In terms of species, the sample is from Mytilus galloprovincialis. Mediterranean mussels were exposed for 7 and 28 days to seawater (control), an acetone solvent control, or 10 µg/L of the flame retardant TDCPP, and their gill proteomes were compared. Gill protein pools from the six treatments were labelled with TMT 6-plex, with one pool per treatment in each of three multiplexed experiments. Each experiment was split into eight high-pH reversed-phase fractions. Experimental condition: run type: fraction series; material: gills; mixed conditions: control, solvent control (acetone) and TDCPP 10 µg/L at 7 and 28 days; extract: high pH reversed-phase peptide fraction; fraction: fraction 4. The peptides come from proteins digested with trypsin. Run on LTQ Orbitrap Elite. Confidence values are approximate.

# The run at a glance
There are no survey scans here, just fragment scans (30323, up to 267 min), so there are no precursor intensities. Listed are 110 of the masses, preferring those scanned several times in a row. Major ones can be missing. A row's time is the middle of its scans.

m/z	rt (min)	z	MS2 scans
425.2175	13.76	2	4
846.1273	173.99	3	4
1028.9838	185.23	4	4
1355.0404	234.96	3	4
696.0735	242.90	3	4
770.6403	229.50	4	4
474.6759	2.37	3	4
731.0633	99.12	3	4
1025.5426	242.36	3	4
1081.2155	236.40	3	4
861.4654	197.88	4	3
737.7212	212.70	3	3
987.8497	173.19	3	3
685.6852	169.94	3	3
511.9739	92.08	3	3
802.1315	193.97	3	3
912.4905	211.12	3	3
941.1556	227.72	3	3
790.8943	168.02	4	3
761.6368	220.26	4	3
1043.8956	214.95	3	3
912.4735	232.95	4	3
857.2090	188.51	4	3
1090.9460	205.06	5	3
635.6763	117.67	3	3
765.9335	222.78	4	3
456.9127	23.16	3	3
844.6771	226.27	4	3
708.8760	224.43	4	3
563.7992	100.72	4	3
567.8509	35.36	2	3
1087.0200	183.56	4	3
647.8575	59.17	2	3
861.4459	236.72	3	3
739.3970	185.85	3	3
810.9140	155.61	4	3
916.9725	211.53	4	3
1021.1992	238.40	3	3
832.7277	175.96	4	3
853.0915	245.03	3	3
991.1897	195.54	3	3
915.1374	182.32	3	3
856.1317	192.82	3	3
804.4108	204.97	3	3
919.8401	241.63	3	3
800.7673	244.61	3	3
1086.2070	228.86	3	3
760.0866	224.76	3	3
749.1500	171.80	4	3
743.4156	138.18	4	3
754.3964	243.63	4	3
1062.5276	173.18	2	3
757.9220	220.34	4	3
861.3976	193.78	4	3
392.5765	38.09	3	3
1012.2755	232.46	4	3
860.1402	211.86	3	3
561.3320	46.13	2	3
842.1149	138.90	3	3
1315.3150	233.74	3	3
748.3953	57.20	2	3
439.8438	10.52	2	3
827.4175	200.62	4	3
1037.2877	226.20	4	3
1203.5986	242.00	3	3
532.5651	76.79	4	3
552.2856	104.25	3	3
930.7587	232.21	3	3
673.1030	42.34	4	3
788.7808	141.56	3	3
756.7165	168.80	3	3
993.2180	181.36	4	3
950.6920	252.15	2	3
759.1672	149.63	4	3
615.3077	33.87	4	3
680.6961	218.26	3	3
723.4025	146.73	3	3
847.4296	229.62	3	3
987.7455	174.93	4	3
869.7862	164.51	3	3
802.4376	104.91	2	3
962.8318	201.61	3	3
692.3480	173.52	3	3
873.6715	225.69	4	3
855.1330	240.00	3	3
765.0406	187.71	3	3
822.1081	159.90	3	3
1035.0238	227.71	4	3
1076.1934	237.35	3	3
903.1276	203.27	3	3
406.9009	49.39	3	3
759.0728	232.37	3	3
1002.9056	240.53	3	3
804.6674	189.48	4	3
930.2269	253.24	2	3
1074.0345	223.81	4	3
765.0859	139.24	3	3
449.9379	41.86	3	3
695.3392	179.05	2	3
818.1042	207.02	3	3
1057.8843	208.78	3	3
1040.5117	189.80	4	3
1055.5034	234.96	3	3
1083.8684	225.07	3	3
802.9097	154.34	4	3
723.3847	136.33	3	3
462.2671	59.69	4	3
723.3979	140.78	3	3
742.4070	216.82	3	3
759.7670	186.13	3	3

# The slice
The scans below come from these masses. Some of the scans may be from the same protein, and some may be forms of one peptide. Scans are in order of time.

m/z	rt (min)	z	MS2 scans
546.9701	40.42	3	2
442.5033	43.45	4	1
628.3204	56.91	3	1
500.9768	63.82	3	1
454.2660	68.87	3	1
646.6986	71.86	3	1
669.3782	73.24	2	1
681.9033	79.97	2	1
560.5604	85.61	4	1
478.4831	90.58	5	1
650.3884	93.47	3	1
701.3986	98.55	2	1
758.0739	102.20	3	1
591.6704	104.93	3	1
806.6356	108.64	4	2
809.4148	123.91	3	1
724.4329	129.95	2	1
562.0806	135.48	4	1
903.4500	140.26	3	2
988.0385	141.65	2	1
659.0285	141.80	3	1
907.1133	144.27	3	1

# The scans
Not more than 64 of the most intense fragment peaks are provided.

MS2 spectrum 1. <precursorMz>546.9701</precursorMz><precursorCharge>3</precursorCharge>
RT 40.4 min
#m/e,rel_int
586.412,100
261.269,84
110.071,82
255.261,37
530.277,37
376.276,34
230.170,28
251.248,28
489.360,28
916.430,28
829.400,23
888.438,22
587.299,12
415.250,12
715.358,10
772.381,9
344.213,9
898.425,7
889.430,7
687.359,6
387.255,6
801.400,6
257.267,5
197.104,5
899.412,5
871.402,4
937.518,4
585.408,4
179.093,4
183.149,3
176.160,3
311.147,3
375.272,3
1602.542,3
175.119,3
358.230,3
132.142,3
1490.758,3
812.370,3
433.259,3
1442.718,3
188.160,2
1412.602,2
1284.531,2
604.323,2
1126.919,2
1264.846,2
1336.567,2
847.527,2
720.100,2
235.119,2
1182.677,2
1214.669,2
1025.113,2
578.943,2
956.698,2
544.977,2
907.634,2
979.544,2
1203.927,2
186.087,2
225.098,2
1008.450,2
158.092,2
Best hit: (+229.16)-NAN(+0.98)GQGGSHPLK(+229.16)
ID confidence: high
Source protein: Apextrin-like protein (apelB, G0YL86)
Matched peaks: 376.276 y1 +K(+229.16); 489.360 y2 +L; 586.412 y3 +P; 344.213 b1 +(+229.16)-N; 415.250 b2 +A; 530.277 b3 +N(+0.98); 587.299 b4 +G; 715.358 b5 +Q; 772.381 b6 +G; 829.400 b7 +G; 916.430 b8 +S; 604.323 y10-NH3²⁺; 812.370 b7-NH3; 898.425 b8-H2O; 899.412 b8-NH3; 387.255 a2; 687.359 a5; 801.400 a7; 888.438 a8; 158.092 internal GQ-CO; 186.087 internal GQ; 197.104 internal SH-CO; 225.098 internal SH; 235.119 internal HP; 110.071 H immonium; 230.170 tag ion

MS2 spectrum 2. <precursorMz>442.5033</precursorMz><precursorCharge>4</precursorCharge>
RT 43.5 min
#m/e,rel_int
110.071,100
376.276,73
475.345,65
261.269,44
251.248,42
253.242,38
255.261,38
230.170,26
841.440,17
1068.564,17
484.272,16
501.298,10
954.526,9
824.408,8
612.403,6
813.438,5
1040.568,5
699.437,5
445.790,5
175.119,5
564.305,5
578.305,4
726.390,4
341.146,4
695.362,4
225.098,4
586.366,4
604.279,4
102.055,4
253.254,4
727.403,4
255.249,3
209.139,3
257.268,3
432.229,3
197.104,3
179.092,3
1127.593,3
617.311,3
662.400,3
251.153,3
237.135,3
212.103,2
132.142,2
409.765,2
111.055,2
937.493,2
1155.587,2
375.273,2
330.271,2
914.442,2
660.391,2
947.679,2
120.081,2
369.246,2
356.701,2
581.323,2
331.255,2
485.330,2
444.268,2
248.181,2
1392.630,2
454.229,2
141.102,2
Best hit: (+229.16)-RDPNELNSHVK(+229.16)
ID confidence: high
Source protein: Caveolin (MGAL_10B024142, A0A8B6G7F9)
Matched peaks: 376.276 y1 +K(+229.16); 475.345 y2 +V; 612.403 y3 +H; 699.437 y4 +S; 501.298 b2 +(+229.16)-RD; 251.153 b2²⁺; 356.701 b4²⁺ +PN; 841.440 b5 +E; 954.526 b6 +L; 1068.564 b7 +N; 1155.587 b8 +S; 578.305 b8²⁺; 484.272 b2-NH3; 581.323 b3-NH3; 695.362 b4-NH3; 824.408 b5-NH3; 937.493 b6-NH3; 813.438 a5; 1040.568 a7; 197.104 internal SH-CO; 209.139 internal HV-CO; 212.103 internal PN; 225.098 internal SH; 237.135 internal HV; 341.146 internal PNE; 454.229 internal PNEL; 102.055 E immonium; 110.071 H immonium; 230.170 tag ion

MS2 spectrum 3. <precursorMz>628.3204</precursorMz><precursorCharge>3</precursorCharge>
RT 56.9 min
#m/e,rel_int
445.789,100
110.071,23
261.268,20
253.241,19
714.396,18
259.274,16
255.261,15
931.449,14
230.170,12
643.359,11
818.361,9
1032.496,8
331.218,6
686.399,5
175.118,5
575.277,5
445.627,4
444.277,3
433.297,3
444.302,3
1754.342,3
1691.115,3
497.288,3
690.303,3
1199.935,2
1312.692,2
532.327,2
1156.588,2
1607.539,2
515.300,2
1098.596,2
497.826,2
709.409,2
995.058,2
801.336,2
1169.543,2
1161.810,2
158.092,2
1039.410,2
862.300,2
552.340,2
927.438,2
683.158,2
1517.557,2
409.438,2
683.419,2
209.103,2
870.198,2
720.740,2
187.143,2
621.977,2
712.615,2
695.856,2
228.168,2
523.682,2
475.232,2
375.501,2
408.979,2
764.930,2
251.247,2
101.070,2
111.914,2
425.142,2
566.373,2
Best hit: (+229.16)-TPSQAHTLQDEAAER
ID confidence: high
Source protein: non-specific serine/threonine protein kinase (MGAL_10B068916, A0A8B6GF66)
Matched peaks: 175.118 y1 +R; 575.277 y5; 690.303 y6 +D; 818.361 y7 +Q; 931.449 y8 +L; 1032.496 y9 +T; 1169.543 y10 +H; 331.218 b1 +(+229.16)-T; 515.300 b3 +PS; 643.359 b4 +Q; 714.396 b5 +A; 158.092 y1-NH3; 801.336 y7-NH3; 497.288 b3-H2O; 686.399 a5; 101.070 Q immonium; 110.071 H immonium; 230.170 tag ion

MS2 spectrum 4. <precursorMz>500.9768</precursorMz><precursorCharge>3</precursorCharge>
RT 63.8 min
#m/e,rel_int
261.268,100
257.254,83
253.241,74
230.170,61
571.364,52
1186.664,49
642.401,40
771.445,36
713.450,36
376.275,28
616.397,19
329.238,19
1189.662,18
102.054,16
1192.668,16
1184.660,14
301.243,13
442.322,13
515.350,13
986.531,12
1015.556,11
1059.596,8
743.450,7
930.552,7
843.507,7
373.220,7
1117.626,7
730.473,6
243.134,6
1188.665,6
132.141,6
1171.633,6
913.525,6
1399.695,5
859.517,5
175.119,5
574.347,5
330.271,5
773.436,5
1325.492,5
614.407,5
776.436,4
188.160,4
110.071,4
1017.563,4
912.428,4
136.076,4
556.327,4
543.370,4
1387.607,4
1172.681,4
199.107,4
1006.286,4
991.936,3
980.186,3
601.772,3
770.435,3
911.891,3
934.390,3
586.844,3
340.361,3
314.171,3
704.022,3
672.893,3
Best hit: (+229.16)-VIEAEPTRK(+229.16)
ID confidence: high
Source protein: RRM domain-containing protein (MGAL_10B062529, A0A8B6EXY4)
Matched peaks: 376.275 y1 +K(+229.16); 730.473 y4 +PTR; 859.517 y5 +E; 930.552 y6 +A; 1059.596 y7 +E; 1172.681 y8 +I; 586.844 y8²⁺; 329.238 b1 +(+229.16)-V; 442.322 b2 +I; 571.364 b3 +E; 642.401 b4 +A; 771.445 b5 +E; 515.350 y2-NH3; 616.397 y3-NH3; 713.450 y4-NH3; 913.525 y6-NH3; 301.243 a1; 543.370 a3; 614.407 a4; 743.450 a5; 314.171 internal IEA; 102.054 E immonium; 230.170 tag ion

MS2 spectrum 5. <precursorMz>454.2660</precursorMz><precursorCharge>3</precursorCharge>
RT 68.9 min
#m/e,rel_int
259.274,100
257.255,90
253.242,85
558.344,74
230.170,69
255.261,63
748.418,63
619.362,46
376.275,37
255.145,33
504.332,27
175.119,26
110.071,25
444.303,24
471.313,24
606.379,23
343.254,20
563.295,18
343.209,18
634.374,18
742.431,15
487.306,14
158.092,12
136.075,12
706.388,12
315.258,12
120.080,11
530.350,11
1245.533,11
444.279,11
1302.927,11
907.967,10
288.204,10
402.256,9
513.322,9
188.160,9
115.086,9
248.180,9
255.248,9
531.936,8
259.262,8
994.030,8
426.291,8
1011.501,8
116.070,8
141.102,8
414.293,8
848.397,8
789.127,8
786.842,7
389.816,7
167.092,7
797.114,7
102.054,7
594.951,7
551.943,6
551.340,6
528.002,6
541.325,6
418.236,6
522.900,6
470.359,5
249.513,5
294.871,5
Best hit: (+229.16)-LTNPSDQK(+229.16)
ID confidence: high
Source protein: Vesicle-associated membrane protein-associated protein A (MGAL_10B083913, A0A8B6H3D0)
Matched peaks: 376.275 y1 +K(+229.16); 504.332 y2 +Q; 619.362 y3 +D; 706.388 y4 +S; 343.254 b1 +(+229.16)-L; 444.303 b2 +T; 558.344 b3 +N; 742.431 b5 +PS; 487.306 y2-NH3; 426.291 b2-H2O; 541.325 b3-NH3; 315.258 a1; 530.350 a3; 230.170 tag ion

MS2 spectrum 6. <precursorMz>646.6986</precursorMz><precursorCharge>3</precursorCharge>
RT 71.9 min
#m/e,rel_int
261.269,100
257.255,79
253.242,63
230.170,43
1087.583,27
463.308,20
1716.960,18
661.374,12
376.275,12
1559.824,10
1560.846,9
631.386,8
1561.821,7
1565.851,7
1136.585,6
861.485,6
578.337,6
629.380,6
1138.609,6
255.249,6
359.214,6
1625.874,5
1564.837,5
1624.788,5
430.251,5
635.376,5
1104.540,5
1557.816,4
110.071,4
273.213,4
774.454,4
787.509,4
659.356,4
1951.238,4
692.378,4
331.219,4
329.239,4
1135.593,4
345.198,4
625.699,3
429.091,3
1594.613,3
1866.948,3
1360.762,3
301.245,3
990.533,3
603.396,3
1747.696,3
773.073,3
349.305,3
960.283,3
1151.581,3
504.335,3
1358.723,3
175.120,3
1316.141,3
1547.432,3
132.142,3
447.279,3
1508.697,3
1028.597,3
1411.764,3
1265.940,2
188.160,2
Best hit: (+229.16)-EAK(+229.16)PESLM(+15.99)DSK(+229.16)
ID confidence: fairly high
Source protein: Vesicle-associated membrane protein-associated protein A (MGAL_10B083913, A0A8B6H3D0)
Matched peaks: 376.275 y1 +K(+229.16); 463.308 y2 +S; 578.337 y3 +D; 1151.581 y8; 359.214 b1 +(+229.16)-E; 430.251 b2 +A; 787.509 b3 +K(+229.16); 1360.762 b8; 661.374 y4-CH4SO; 774.454 y5-CH4SO; 861.485 y6-CH4SO; 990.533 y7-CH4SO; 1087.583 y8-CH4SO; 331.219 a1; 230.170 tag ion

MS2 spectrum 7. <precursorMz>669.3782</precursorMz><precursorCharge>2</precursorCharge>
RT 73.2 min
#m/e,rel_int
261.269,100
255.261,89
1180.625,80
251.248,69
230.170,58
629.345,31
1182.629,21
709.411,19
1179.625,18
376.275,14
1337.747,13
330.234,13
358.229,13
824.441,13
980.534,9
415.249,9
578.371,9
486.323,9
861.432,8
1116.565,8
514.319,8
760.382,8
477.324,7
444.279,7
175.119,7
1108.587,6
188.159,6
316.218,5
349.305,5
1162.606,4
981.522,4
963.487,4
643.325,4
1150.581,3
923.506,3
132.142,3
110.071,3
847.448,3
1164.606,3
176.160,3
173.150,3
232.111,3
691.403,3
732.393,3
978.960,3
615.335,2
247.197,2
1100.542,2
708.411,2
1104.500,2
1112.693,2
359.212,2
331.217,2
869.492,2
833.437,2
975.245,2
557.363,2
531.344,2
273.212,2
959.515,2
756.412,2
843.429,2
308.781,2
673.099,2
Best hit: (+229.16)-QGVDMTTK(+229.16)
ID confidence: high
Source protein: Ras-related protein Rab-10 (MGAL_10B063610, A0A8B6E2U8)
Matched peaks: 376.275 y1 +K(+229.16); 477.324 y2 +T; 578.371 y3 +T; 709.411 y4 +M; 824.441 y5 +D; 923.506 y6 +V; 980.534 y7 +G; 358.229 b1 +(+229.16)-Q; 415.249 b2 +G; 514.319 b3 +V; 629.345 b4 +D; 760.382 b5 +M; 861.432 b6 +T; 691.403 y4-H2O; 843.429 b6-H2O; 330.234 a1; 486.323 a3; 732.393 a5; 833.437 a6; 1337.747 parent; 230.170 tag ion

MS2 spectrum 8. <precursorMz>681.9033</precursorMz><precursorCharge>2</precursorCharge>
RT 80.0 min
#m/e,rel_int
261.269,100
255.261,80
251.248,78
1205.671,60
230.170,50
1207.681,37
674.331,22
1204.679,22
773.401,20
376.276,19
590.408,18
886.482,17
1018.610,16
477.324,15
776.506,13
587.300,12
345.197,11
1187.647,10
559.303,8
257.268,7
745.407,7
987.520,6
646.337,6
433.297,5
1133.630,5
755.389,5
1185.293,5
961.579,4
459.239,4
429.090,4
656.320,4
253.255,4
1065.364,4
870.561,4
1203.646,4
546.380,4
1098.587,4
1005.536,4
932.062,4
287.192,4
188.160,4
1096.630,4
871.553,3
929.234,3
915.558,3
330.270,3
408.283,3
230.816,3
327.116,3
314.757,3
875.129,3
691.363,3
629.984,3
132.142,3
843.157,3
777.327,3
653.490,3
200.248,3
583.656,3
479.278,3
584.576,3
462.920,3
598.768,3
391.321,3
Best hit: (+229.16)-DGGQSVLTK(+229.16)
ID confidence: high
Source protein: COP9 signalosome complex subunit 1 (MGAL_10B073599, A0A8B6DNR4)
Matched peaks: 376.276 y1 +K(+229.16); 477.324 y2 +T; 590.408 y3 +L; 776.506 y5 +SV; 961.579 y7 +GQ; 1018.610 y8 +G; 345.197 b1 +(+229.16)-D; 459.239 b3 +GG; 587.300 b4 +Q; 674.331 b5 +S; 773.401 b6 +V; 886.482 b7 +L; 656.320 b5-H2O; 755.389 b6-H2O; 559.303 a4; 646.337 a5; 745.407 a6; 230.170 tag ion

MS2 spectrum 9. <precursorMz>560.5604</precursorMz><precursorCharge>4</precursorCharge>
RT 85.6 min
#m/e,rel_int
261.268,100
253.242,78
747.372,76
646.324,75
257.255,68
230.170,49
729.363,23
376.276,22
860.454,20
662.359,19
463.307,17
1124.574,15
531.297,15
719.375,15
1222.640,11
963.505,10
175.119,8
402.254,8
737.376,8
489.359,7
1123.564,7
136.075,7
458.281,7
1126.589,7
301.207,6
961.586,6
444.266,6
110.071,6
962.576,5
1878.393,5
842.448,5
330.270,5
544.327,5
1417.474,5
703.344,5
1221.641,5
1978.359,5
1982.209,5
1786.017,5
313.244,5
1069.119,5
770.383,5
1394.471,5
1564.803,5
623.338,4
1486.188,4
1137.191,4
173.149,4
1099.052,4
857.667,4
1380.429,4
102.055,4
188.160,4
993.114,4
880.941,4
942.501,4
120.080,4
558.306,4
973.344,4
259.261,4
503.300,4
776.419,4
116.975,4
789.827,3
Best hit: (+229.16)-ATEDTIVADK(+229.16)NC(+57.02)SK(+229.16)
ID confidence: high
Source protein: Proteasome subunit beta (MGAL_10B066744, A0A8B6G181)
Matched peaks: 376.276 y1 +K(+229.16); 463.307 y2 +S; 623.338 y3 +C(+57.02); 737.376 y4 +N; 301.207 b1 +(+229.16)-A; 402.254 b2 +T; 531.297 b3 +E; 646.324 b4 +D; 747.372 b5 +T; 860.454 b6 +I; 719.375 y4-H2O; 729.363 b5-H2O; 842.448 b6-H2O; 503.300 a3; 544.327 internal ADK(+229.16); 102.055 E immonium; 230.170 tag ion

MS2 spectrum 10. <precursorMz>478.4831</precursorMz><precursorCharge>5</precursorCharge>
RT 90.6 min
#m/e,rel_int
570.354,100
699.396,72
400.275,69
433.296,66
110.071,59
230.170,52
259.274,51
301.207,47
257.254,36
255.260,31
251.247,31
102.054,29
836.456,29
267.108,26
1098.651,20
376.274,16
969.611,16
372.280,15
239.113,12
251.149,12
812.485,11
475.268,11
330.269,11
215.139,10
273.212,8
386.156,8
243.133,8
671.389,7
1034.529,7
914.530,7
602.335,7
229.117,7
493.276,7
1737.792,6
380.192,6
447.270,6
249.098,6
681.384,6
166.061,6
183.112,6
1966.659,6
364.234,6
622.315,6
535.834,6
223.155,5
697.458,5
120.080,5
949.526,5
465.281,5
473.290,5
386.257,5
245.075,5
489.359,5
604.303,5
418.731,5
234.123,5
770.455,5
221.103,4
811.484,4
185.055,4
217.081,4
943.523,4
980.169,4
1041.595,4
Best hit: (+229.16)-AVPK(+229.16)DEVELLHEHGK(+229.16)
ID confidence: high
Source protein: Ribosome-binding protein 1 (MGAL_10B082617, A0A8B6D5B5)
Matched peaks: 376.274 y1 +K(+229.16); 433.296 y2 +G; 570.354 y3 +H; 699.396 y4 +E; 836.456 y5 +H; 418.731 y5²⁺; 475.268 y6²⁺ +L; 301.207 b1 +(+229.16)-A; 400.275 b2 +V; 969.611 b5 +PK(+229.16)D; 1098.651 b6 +E; 681.384 y4-H2O; 273.212 a1; 372.280 a2; 215.139 internal EL-CO; 217.081 internal DE-CO; 223.155 internal LH-CO; 229.117 internal EV; 239.113 internal HE-CO; 243.133 internal EL; 245.075 internal DE; 249.098 internal HE-H2O; 251.149 internal LH; 267.108 internal HE; 364.234 internal LLH; 380.192 internal LHE; 473.290 internal K(+229.16)D; 493.276 internal ELLH; 602.335 internal K(+229.16)DE; 102.054 E immonium; 110.071 H immonium; 230.170 tag ion

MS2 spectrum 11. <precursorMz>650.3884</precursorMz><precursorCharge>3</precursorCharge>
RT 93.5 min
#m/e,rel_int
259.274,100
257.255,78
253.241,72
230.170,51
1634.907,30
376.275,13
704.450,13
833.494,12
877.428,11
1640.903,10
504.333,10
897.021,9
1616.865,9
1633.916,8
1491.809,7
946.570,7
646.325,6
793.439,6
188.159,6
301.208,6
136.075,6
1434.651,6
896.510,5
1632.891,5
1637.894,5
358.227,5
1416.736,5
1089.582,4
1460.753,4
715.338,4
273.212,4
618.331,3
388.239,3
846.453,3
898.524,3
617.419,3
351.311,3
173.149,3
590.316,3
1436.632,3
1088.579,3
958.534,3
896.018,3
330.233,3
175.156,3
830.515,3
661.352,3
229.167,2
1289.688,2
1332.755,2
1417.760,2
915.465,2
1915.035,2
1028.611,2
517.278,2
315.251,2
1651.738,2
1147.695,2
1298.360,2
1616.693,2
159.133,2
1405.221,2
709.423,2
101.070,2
Best hit: (+229.16)-ASEEK(+229.16)IESLQK(+229.16)
ID confidence: fairly high
Source protein: Prefoldin subunit 1 (MGAL_10B059871, A0A8B6GLG4)
Matched peaks: 376.275 y1 +K(+229.16); 504.333 y2 +Q; 617.419 y3 +L; 704.450 y4 +S; 833.494 y5 +E; 946.570 y6 +I; 301.208 b1 +(+229.16)-A; 388.239 b2 +S; 517.278 b3 +E; 646.325 b4 +E; 273.212 a1; 618.331 a4; 101.070 Q immonium; 230.170 tag ion
Probable second peptide in the scan: (+229.16)-QMTATDYVYDRK(+229.16), 3+, precursor 650.34. Ions: 590.316 b3; 661.352 b4; 877.428 b6; 1460.753 y10

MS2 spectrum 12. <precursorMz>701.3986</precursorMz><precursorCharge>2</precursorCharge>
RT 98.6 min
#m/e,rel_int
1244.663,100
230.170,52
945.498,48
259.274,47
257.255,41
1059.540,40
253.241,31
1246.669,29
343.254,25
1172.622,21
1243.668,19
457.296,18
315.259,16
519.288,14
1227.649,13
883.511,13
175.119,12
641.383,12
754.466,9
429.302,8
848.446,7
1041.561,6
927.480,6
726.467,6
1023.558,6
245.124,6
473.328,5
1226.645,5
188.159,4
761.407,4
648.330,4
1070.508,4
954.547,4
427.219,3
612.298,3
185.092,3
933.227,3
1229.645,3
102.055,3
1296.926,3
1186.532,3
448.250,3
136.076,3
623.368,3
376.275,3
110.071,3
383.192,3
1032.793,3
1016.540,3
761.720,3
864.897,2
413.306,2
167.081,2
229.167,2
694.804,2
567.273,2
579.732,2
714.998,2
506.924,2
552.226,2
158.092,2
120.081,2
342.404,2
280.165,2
Best hit: (+229.16)-LNPSIEASVSR
ID confidence: high
Source protein: Non-homologous end-joining factor 1 (MGAL_10B068225, A0A8B6CY54)
Matched peaks: 175.119 y1 +R; 448.250 y4 +SVS; 519.288 y5 +A; 648.330 y6 +E; 761.407 y7 +I; 848.446 y8 +S; 945.498 y9 +P; 1059.540 y10 +N; 343.254 b1 +(+229.16)-L; 457.296 b2 +N; 641.383 b4 +PS; 754.466 b5 +I; 883.511 b6 +E; 954.547 b7 +A; 158.092 y1-NH3; 245.124 y2-NH3; 927.480 y9-H2O; 623.368 b4-H2O; 1023.558 b8-H2O; 315.259 a1; 429.302 a2; 726.467 a5; 427.219 internal PSIE; 102.055 E immonium; 230.170 tag ion

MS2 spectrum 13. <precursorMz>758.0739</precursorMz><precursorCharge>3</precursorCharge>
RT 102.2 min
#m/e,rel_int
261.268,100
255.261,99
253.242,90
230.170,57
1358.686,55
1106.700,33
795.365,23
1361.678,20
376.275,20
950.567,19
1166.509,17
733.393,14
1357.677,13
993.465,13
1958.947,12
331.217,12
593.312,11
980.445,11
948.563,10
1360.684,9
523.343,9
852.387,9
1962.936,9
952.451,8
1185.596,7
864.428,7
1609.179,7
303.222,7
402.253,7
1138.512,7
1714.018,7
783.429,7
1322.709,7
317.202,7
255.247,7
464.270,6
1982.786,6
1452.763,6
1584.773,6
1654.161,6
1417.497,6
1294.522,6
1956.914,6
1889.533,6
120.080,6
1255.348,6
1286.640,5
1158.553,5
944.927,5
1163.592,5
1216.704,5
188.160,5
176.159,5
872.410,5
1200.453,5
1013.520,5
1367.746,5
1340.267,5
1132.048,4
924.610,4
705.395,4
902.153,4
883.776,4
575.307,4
Best hit: (+229.16)-SFESDGQGEPEFK(+229.16)K(+229.16)
ID confidence: high
Source protein: Far upstream element-binding protein (MGAL_10B027877, A0A8B6FTA2)
Matched peaks: 376.275 y1 +K(+229.16); 1106.700 y5; 317.202 b1 +(+229.16)-S; 464.270 b2 +F; 593.312 b3 +E; 795.365 b5 +SD; 852.387 b6 +G; 980.445 b7 +Q; 1166.509 b9 +GE; 575.307 b3-H2O; 952.451 a7; 1138.512 a9; 120.080 F immonium; 230.170 tag ion
Probable second peptide in the scan: (+229.16)-TATTEMEFK(+229.16), 2+, precursor 758.41. Ions: 402.253 b2; 523.343 y2; 733.393 b5; 783.429 y4; 864.428 b6; 1013.520 y6; 1185.596 y8

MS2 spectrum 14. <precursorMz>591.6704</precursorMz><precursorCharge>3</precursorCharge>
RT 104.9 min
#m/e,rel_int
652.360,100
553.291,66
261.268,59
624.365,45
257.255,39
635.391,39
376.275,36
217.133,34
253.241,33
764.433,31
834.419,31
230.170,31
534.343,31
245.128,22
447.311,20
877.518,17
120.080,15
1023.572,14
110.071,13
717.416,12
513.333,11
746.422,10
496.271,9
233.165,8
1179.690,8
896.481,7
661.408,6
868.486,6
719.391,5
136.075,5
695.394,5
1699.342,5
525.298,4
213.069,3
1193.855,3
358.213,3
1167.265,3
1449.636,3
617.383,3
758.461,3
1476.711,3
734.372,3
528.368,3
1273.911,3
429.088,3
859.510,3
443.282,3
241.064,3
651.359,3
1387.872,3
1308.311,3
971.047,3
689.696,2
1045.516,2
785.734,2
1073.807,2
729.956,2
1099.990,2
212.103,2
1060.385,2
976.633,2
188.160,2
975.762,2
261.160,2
Best hit: (+229.16)-EHGVPFLETSAK(+229.16)
ID confidence: high
Source protein: Ras-related protein Rab-10 (MGAL_10B063610, A0A8B6E2U8)
Matched peaks: 376.275 y1 +K(+229.16); 447.311 y2 +A; 534.343 y3 +S; 635.391 y4 +T; 764.433 y5 +E; 877.518 y6 +L; 496.271 b2 +(+229.16)-EH; 553.291 b3 +G; 652.360 b4 +V; 896.481 b6 +PF; 617.383 y4-H2O; 746.422 y5-H2O; 859.510 y6-H2O; 525.298 a3; 624.365 a4; 868.486 a6; 217.133 internal PF-CO; 233.165 internal FL-CO; 245.128 internal PF; 261.160 internal FL; 358.213 internal PFL; 110.071 H immonium; 120.080 F immonium; 230.170 tag ion

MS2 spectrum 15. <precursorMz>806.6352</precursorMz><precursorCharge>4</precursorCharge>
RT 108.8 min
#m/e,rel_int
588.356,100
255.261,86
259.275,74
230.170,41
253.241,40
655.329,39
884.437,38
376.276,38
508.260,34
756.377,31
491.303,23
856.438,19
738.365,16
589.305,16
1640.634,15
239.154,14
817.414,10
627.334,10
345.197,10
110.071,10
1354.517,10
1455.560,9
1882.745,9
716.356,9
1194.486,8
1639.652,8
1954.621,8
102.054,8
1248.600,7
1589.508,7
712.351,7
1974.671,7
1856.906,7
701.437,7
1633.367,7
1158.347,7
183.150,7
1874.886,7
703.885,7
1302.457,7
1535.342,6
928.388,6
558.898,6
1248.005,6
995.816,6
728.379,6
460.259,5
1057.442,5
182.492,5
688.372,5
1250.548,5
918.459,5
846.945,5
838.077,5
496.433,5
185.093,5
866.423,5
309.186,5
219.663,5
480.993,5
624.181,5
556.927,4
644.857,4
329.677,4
Best hit: (+229.16)-DYFTQPSTC(+57.02)HEGRPIDC(+57.02)NDIPDK(+229.16)
ID confidence: fairly high
Source protein: Fibrinogen-related protein (FREP_G1.8, E5KXF1)
Matched peaks: 376.276 y1 +K(+229.16); 491.303 y2 +D; 588.356 y3 +P; 701.437 y4 +I; 345.197 b1 +(+229.16)-D; 508.260 b2 +Y; 655.329 b3 +F; 756.377 b4 +T; 884.437 b5 +Q; 738.365 b4-H2O; 866.423 b5-H2O; 627.334 a3; 728.379 a4; 856.438 a5; 102.054 E immonium; 110.071 H immonium; 230.170 tag ion

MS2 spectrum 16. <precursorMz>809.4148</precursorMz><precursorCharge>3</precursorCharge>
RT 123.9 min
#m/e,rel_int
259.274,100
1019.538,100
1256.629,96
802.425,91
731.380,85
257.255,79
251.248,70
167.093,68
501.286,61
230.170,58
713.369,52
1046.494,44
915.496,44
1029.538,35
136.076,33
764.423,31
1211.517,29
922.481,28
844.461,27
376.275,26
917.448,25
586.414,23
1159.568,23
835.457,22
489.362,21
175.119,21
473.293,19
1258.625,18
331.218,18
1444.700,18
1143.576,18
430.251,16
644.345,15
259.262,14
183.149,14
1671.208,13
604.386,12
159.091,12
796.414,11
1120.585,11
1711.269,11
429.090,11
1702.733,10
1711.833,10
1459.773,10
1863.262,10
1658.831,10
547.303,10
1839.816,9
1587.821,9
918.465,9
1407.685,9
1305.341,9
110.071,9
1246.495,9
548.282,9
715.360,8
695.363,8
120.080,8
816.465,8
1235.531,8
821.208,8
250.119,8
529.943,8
Best hit: (+229.16)-TPSESIANNYTPSAC(+57.02)DLK(+229.16)
ID confidence: high
Source protein: Dynein axonemal heavy chain (MGAL_10B087308, A0A8B6GAC4)
Matched peaks: 376.275 y1 +K(+229.16); 489.362 y2 +L; 604.386 y3 +D; 764.423 y4 +C(+57.02); 835.457 y5 +A; 922.481 y6 +S; 1019.538 y7 +P; 1120.585 y8 +T; 331.218 b1 +(+229.16)-T; 644.345 b4 +PSE; 731.380 b5 +S; 844.461 b6 +I; 915.496 b7 +A; 1029.538 b8 +N; 1143.576 b9 +N; 1407.685 b11 +YT; 713.369 b5-H2O; 816.465 a6; 136.076 Y immonium; 230.170 tag ion

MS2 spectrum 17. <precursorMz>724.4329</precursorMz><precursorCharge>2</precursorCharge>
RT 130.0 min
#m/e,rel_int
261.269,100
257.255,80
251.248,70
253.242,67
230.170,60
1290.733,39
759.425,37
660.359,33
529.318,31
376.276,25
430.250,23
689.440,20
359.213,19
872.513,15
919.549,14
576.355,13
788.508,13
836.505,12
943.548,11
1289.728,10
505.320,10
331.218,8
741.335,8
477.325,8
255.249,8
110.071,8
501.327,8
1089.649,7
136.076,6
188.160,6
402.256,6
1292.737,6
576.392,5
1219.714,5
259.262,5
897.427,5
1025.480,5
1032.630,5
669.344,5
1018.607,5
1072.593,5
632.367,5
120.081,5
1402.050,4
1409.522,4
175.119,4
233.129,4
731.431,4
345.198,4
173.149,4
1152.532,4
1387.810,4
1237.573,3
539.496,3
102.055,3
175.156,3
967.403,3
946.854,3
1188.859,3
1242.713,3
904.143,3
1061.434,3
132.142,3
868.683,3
Best hit: (+229.16)-EAVMVLAEK(+229.16)
ID confidence: high
Source protein: Solute carrier family 35 (GDP-fucose transporter), member C1 (MGAL_10B078725, A0A8B6G6B3)
Matched peaks: 376.276 y1 +K(+229.16); 505.320 y2 +E; 576.355 y3 +A; 689.440 y4 +L; 788.508 y5 +V; 919.549 y6 +M; 1089.649 y8 +AV; 359.213 b1 +(+229.16)-E; 430.250 b2 +A; 529.318 b3 +V; 660.359 b4 +M; 759.425 b5 +V; 872.513 b6 +L; 943.548 b7 +A; 1072.593 b8 +E; 331.218 a1; 402.256 a2; 501.327 a3; 632.367 a4; 731.431 a5; 102.055 E immonium; 230.170 tag ion

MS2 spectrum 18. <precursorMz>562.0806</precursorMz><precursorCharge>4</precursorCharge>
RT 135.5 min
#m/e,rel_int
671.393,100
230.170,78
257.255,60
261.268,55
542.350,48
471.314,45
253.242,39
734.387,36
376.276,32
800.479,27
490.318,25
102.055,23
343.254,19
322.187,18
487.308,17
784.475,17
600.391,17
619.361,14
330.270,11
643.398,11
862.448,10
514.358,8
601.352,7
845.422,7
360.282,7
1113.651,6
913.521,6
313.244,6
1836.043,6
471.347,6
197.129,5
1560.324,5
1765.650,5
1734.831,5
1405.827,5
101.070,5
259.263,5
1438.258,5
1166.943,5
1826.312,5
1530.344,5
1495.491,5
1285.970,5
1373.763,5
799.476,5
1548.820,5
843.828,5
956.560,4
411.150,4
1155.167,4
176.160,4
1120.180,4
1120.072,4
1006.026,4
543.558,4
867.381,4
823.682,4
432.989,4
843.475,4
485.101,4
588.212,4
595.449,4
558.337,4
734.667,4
Best hit: (+229.16)-LQAEIEK(+229.16)LQDENK(+229.16)
ID confidence: high
Source protein: Vesicle-associated membrane protein-associated protein A (MGAL_10B083913, A0A8B6H3D0)
Matched peaks: 376.276 y1 +K(+229.16); 490.318 y2 +N; 619.361 y3 +E; 734.387 y4 +D; 862.448 y5 +Q; 343.254 b1 +(+229.16)-L; 471.314 b2 +Q; 542.350 b3 +A; 671.393 b4 +E; 784.475 b5 +I; 913.521 b6 +E; 601.352 y3-H2O; 845.422 y5-NH3; 843.475 y10-H2O²⁺; 514.358 a3; 643.398 a4; 471.347 internal K(+229.16)L; 487.308 internal EK(+229.16); 600.391 internal IEK(+229.16); 101.070 Q immonium; 102.055 E immonium; 230.170 tag ion

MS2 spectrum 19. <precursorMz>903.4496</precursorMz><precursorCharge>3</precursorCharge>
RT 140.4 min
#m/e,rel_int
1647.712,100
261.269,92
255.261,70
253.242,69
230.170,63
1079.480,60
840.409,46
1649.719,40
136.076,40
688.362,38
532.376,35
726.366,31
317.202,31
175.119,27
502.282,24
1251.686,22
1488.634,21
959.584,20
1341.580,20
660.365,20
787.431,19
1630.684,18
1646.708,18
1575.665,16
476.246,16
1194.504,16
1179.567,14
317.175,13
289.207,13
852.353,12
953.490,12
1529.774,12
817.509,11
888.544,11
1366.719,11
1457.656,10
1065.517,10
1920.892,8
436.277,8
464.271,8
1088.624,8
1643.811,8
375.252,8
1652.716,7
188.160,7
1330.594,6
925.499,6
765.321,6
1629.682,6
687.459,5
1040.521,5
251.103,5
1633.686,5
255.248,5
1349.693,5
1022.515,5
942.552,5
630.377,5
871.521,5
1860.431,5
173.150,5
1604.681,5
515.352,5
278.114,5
Best hit: (+229.16)-SQGWVDYNYDYEAAGLDK(+229.16)R
ID confidence: high
Source protein: Splicing factor, arginine/serine-rich 16 (MGAL_10B052286, A0A8B6CMJ9)
Matched peaks: 175.119 y1 +R; 532.376 y2 +K(+229.16); 817.509 y5 +GLD; 888.544 y6 +A; 959.584 y7 +A; 1088.624 y8 +E; 1251.686 y9 +Y; 1366.719 y10 +D; 1529.774 y11 +Y; 1643.811 y12 +N; 317.202 b1 +(+229.16)-S; 502.282 b3 +QG; 688.362 b4 +W; 787.431 b5 +V; 1065.517 b7 +DY; 1179.567 b8 +N; 1457.656 b10 +YD; 515.352 y2-NH3; 630.377 y3-NH3; 871.521 y6-NH3; 942.552 y7-NH3; 1349.693 y10-NH3; 289.207 a1; 660.365 a4; 136.076 Y immonium; 230.170 tag ion
Probable second peptide in the scan: (+229.16)-SFFDNISC(+57.02)EATER, 2+, precursor 902.92. Ions: 464.271 b2; 476.246 y4; 726.366 b4; 765.321 y6; 840.409 b5; 852.353 y7; 953.490 b6; 1040.521 b7; 1079.480 y9; 1194.504 y10; 1341.580 y11; 1488.634 y12

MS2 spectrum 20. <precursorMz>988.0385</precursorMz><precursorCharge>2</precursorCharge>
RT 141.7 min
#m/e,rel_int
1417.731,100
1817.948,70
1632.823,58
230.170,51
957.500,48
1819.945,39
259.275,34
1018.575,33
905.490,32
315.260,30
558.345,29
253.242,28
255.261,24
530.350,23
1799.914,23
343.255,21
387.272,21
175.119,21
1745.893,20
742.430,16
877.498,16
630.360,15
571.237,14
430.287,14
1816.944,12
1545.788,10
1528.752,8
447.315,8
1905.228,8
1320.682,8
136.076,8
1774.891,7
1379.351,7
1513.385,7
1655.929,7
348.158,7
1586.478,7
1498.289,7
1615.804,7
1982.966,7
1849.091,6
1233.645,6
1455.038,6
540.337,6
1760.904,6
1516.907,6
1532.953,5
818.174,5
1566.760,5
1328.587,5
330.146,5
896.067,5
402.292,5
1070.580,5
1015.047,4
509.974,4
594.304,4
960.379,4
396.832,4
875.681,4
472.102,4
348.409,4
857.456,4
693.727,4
Best hit: (+229.16)-ISQPSYIPTEQDVLR
ID confidence: high
Source protein: Guanine nucleotide-binding protein G(i) subunit alpha (MGAL_10B063956, A0A8B6F3L5)
Matched peaks: 175.119 y1 +R; 387.272 y3 +VL; 630.360 y5 +QD; 957.500 y8 +PTE; 1070.580 y9 +I; 1233.645 y10 +Y; 1320.682 y11 +S; 1417.731 y12 +P; 1545.788 y13 +Q; 1632.823 y14 +S; 343.255 b1 +(+229.16)-I; 430.287 b2 +S; 558.345 b3 +Q; 742.430 b5 +PS; 905.490 b6 +Y; 1018.575 b7 +I; 1528.752 y13-NH3; 1615.804 y14-NH3; 540.337 b3-H2O; 315.260 a1; 402.292 a2; 530.350 a3; 877.498 a6; 330.146 internal PSY-H2O; 348.158 internal PSY; 571.237 internal PTEQD; 136.076 Y immonium; 230.170 tag ion

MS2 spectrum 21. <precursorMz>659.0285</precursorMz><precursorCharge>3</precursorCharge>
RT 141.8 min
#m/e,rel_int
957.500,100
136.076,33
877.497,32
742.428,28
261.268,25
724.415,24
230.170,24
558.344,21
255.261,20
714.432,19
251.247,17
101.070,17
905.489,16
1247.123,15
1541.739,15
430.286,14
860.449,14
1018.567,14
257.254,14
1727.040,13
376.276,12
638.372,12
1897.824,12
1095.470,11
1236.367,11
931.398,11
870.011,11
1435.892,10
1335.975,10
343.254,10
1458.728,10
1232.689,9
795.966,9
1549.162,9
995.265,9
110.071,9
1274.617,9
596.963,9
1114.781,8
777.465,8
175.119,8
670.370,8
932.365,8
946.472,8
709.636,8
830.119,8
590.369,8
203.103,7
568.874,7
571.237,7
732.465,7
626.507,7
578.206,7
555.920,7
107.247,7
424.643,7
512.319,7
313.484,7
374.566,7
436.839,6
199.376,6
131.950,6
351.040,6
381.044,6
Same neutral mass as scan 20, at another charge and at about the same time. The peaks in common include scan 20's b1, b2, b3, b5, b6, b7, y1 and y8.
Best hit: (+229.16)-ISQPSYIPTEQDVLR
ID confidence: high
Source protein: Guanine nucleotide-binding protein G(i) subunit alpha (MGAL_10B063956, A0A8B6F3L5)
Matched peaks: 175.119 y1 +R; 860.449 y7; 957.500 y8 +P; 343.254 b1 +(+229.16)-I; 430.286 b2 +S; 558.344 b3 +Q; 742.428 b5 +PS; 905.489 b6 +Y; 1018.567 b7 +I; 638.372 b4-NH3; 724.415 b5-H2O; 714.432 a5; 877.497 a6; 571.237 internal PTEQD; 101.070 Q immonium; 136.076 Y immonium; 230.170 tag ion

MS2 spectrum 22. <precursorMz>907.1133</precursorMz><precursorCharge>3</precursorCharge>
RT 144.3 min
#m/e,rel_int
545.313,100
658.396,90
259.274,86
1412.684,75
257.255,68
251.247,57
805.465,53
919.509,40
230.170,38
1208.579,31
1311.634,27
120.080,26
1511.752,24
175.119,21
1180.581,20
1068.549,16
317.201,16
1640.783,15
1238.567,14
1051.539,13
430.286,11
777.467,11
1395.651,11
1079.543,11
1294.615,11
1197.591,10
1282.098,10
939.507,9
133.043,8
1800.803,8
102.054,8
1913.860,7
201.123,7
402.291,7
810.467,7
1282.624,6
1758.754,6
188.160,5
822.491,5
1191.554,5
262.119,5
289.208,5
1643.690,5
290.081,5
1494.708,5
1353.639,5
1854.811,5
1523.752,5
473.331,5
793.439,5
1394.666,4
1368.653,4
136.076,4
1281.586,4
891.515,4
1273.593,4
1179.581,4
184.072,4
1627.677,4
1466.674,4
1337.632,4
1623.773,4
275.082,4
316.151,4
Best hit: (+229.16)-SLDLFNC(+57.02)EVTNEEEYK(+229.16)DR
ID confidence: high
Source protein: Acidic leucine-rich nuclear phosphoprotein 32 family member A/C/D (MGAL_10B035615, A0A8B6EAG8)
Matched peaks: 175.119 y1 +R; 810.467 y4 +YK(+229.16)D; 939.507 y5 +E; 1068.549 y6 +E; 1197.591 y7 +E; 1311.634 y8 +N; 1412.684 y9 +T; 1511.752 y10 +V; 1640.783 y11 +E; 317.201 b1 +(+229.16)-S; 430.286 b2 +L; 545.313 b3 +D; 658.396 b4 +L; 805.465 b5 +F; 919.509 b6 +N; 1079.543 b7 +C(+57.02); 1208.579 b8 +E; 793.439 y4-NH3; 1179.581 y7-H2O; 1294.615 y8-NH3; 1394.666 y9-H2O; 1395.651 y9-NH3; 1623.773 y11-NH3; 1191.554 b8-NH3; 289.208 a1; 402.291 a2; 777.467 a5; 891.515 a6; 1051.539 a7; 1180.581 a8; 201.123 internal VT; 262.119 internal FN; 275.082 internal NC(+57.02); 290.081 internal C(+57.02)E; 102.054 E immonium; 120.080 F immonium; 133.043 C(cam) immonium; 136.076 Y immonium; 230.170 tag ion

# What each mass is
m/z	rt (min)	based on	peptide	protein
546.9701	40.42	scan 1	(+229.16)-NAN(+0.98)GQGGSHPLK(+229.16)	apelB
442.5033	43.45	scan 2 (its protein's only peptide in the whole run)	(+229.16)-RDPNELNSHVK(+229.16)	Caveolin (A0A8B6G7F9) (rests on one peptide)
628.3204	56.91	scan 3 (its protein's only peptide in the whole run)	(+229.16)-TPSQAHTLQDEAAER	non-specific serine/threonine protein kinase (A0A8B6GF66) (rests on one peptide)
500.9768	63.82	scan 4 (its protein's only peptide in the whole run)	(+229.16)-VIEAEPTRK(+229.16)	RRM domain-containing protein (A0A8B6EXY4) (rests on one peptide)
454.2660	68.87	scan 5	(+229.16)-LTNPSDQK(+229.16)	Vesicle-associated membrane protein-associated protein A (A0A8B6H3D0)
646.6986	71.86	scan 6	(+229.16)-EAK(+229.16)PESLM(+15.99)DSK(+229.16)	Vesicle-associated membrane protein-associated protein A (A0A8B6H3D0)
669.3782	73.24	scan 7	(+229.16)-QGVDMTTK(+229.16)	Ras-related protein Rab-10 (A0A8B6E2U8)
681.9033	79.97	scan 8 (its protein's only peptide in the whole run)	(+229.16)-DGGQSVLTK(+229.16)	COP9 signalosome complex subunit 1 (A0A8B6DNR4) (rests on one peptide)
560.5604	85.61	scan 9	(+229.16)-ATEDTIVADK(+229.16)NC(+57.02)SK(+229.16)	Proteasome subunit beta (A0A8B6G181)
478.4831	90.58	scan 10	(+229.16)-AVPK(+229.16)DEVELLHEHGK(+229.16)	Ribosome-binding protein 1 (A0A8B6D5B5)
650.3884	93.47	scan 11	(+229.16)-ASEEK(+229.16)IESLQK(+229.16)	Prefoldin subunit 1 (A0A8B6GLG4)
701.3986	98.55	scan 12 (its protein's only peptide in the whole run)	(+229.16)-LNPSIEASVSR	Non-homologous end-joining factor 1 (A0A8B6CY54) (rests on one peptide)
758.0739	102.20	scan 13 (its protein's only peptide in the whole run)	(+229.16)-SFESDGQGEPEFK(+229.16)K(+229.16)	Far upstream element-binding protein (A0A8B6FTA2) (rests on one peptide)
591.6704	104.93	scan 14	(+229.16)-EHGVPFLETSAK(+229.16)	Ras-related protein Rab-10 (A0A8B6E2U8)
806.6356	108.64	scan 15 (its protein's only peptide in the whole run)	(+229.16)-DYFTQPSTC(+57.02)HEGRPIDC(+57.02)NDIPDK(+229.16)	Fibrinogen-related protein (E5KXF1) (rests on one peptide)
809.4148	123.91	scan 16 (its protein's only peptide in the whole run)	(+229.16)-TPSESIANNYTPSAC(+57.02)DLK(+229.16)	Dynein axonemal heavy chain (A0A8B6GAC4) (rests on one peptide)
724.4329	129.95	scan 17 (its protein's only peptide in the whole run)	(+229.16)-EAVMVLAEK(+229.16)	Solute carrier family 35 (GDP-fucose transporter), member C1 (A0A8B6G6B3) (rests on one peptide)
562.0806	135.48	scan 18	(+229.16)-LQAEIEK(+229.16)LQDENK(+229.16)	Vesicle-associated membrane protein-associated protein A (A0A8B6H3D0)
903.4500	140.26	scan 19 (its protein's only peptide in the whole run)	(+229.16)-SQGWVDYNYDYEAAGLDK(+229.16)R	Splicing factor, arginine/serine-rich 16 (A0A8B6CMJ9) (rests on one peptide)
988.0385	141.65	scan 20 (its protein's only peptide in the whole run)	(+229.16)-ISQPSYIPTEQDVLR	Guanine nucleotide-binding protein G(i) subunit alpha (A0A8B6F3L5) (rests on one peptide)
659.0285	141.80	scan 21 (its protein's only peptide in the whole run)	(+229.16)-ISQPSYIPTEQDVLR	Guanine nucleotide-binding protein G(i) subunit alpha (A0A8B6F3L5) (rests on one peptide)
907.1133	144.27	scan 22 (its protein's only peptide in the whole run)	(+229.16)-SLDLFNC(+57.02)EVTNEEEYK(+229.16)DR	Acidic leucine-rich nuclear phosphoprotein 32 family member A/C/D (A0A8B6EAG8) (rests on one peptide)

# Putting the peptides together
- Scans 5, 6 and 18: 3 peptides of Vesicle-associated membrane protein-associated protein A (MGAL_10B083913, A0A8B6H3D0). These scans cover residues 30-37, 107-117 and 170-182 of its 244 residues.
- Scans 7 and 14: 2 peptides of Ras-related protein Rab-10 (MGAL_10B063610, A0A8B6E2U8). These scans cover residues 143-154 and 183-190 of its 199 residues.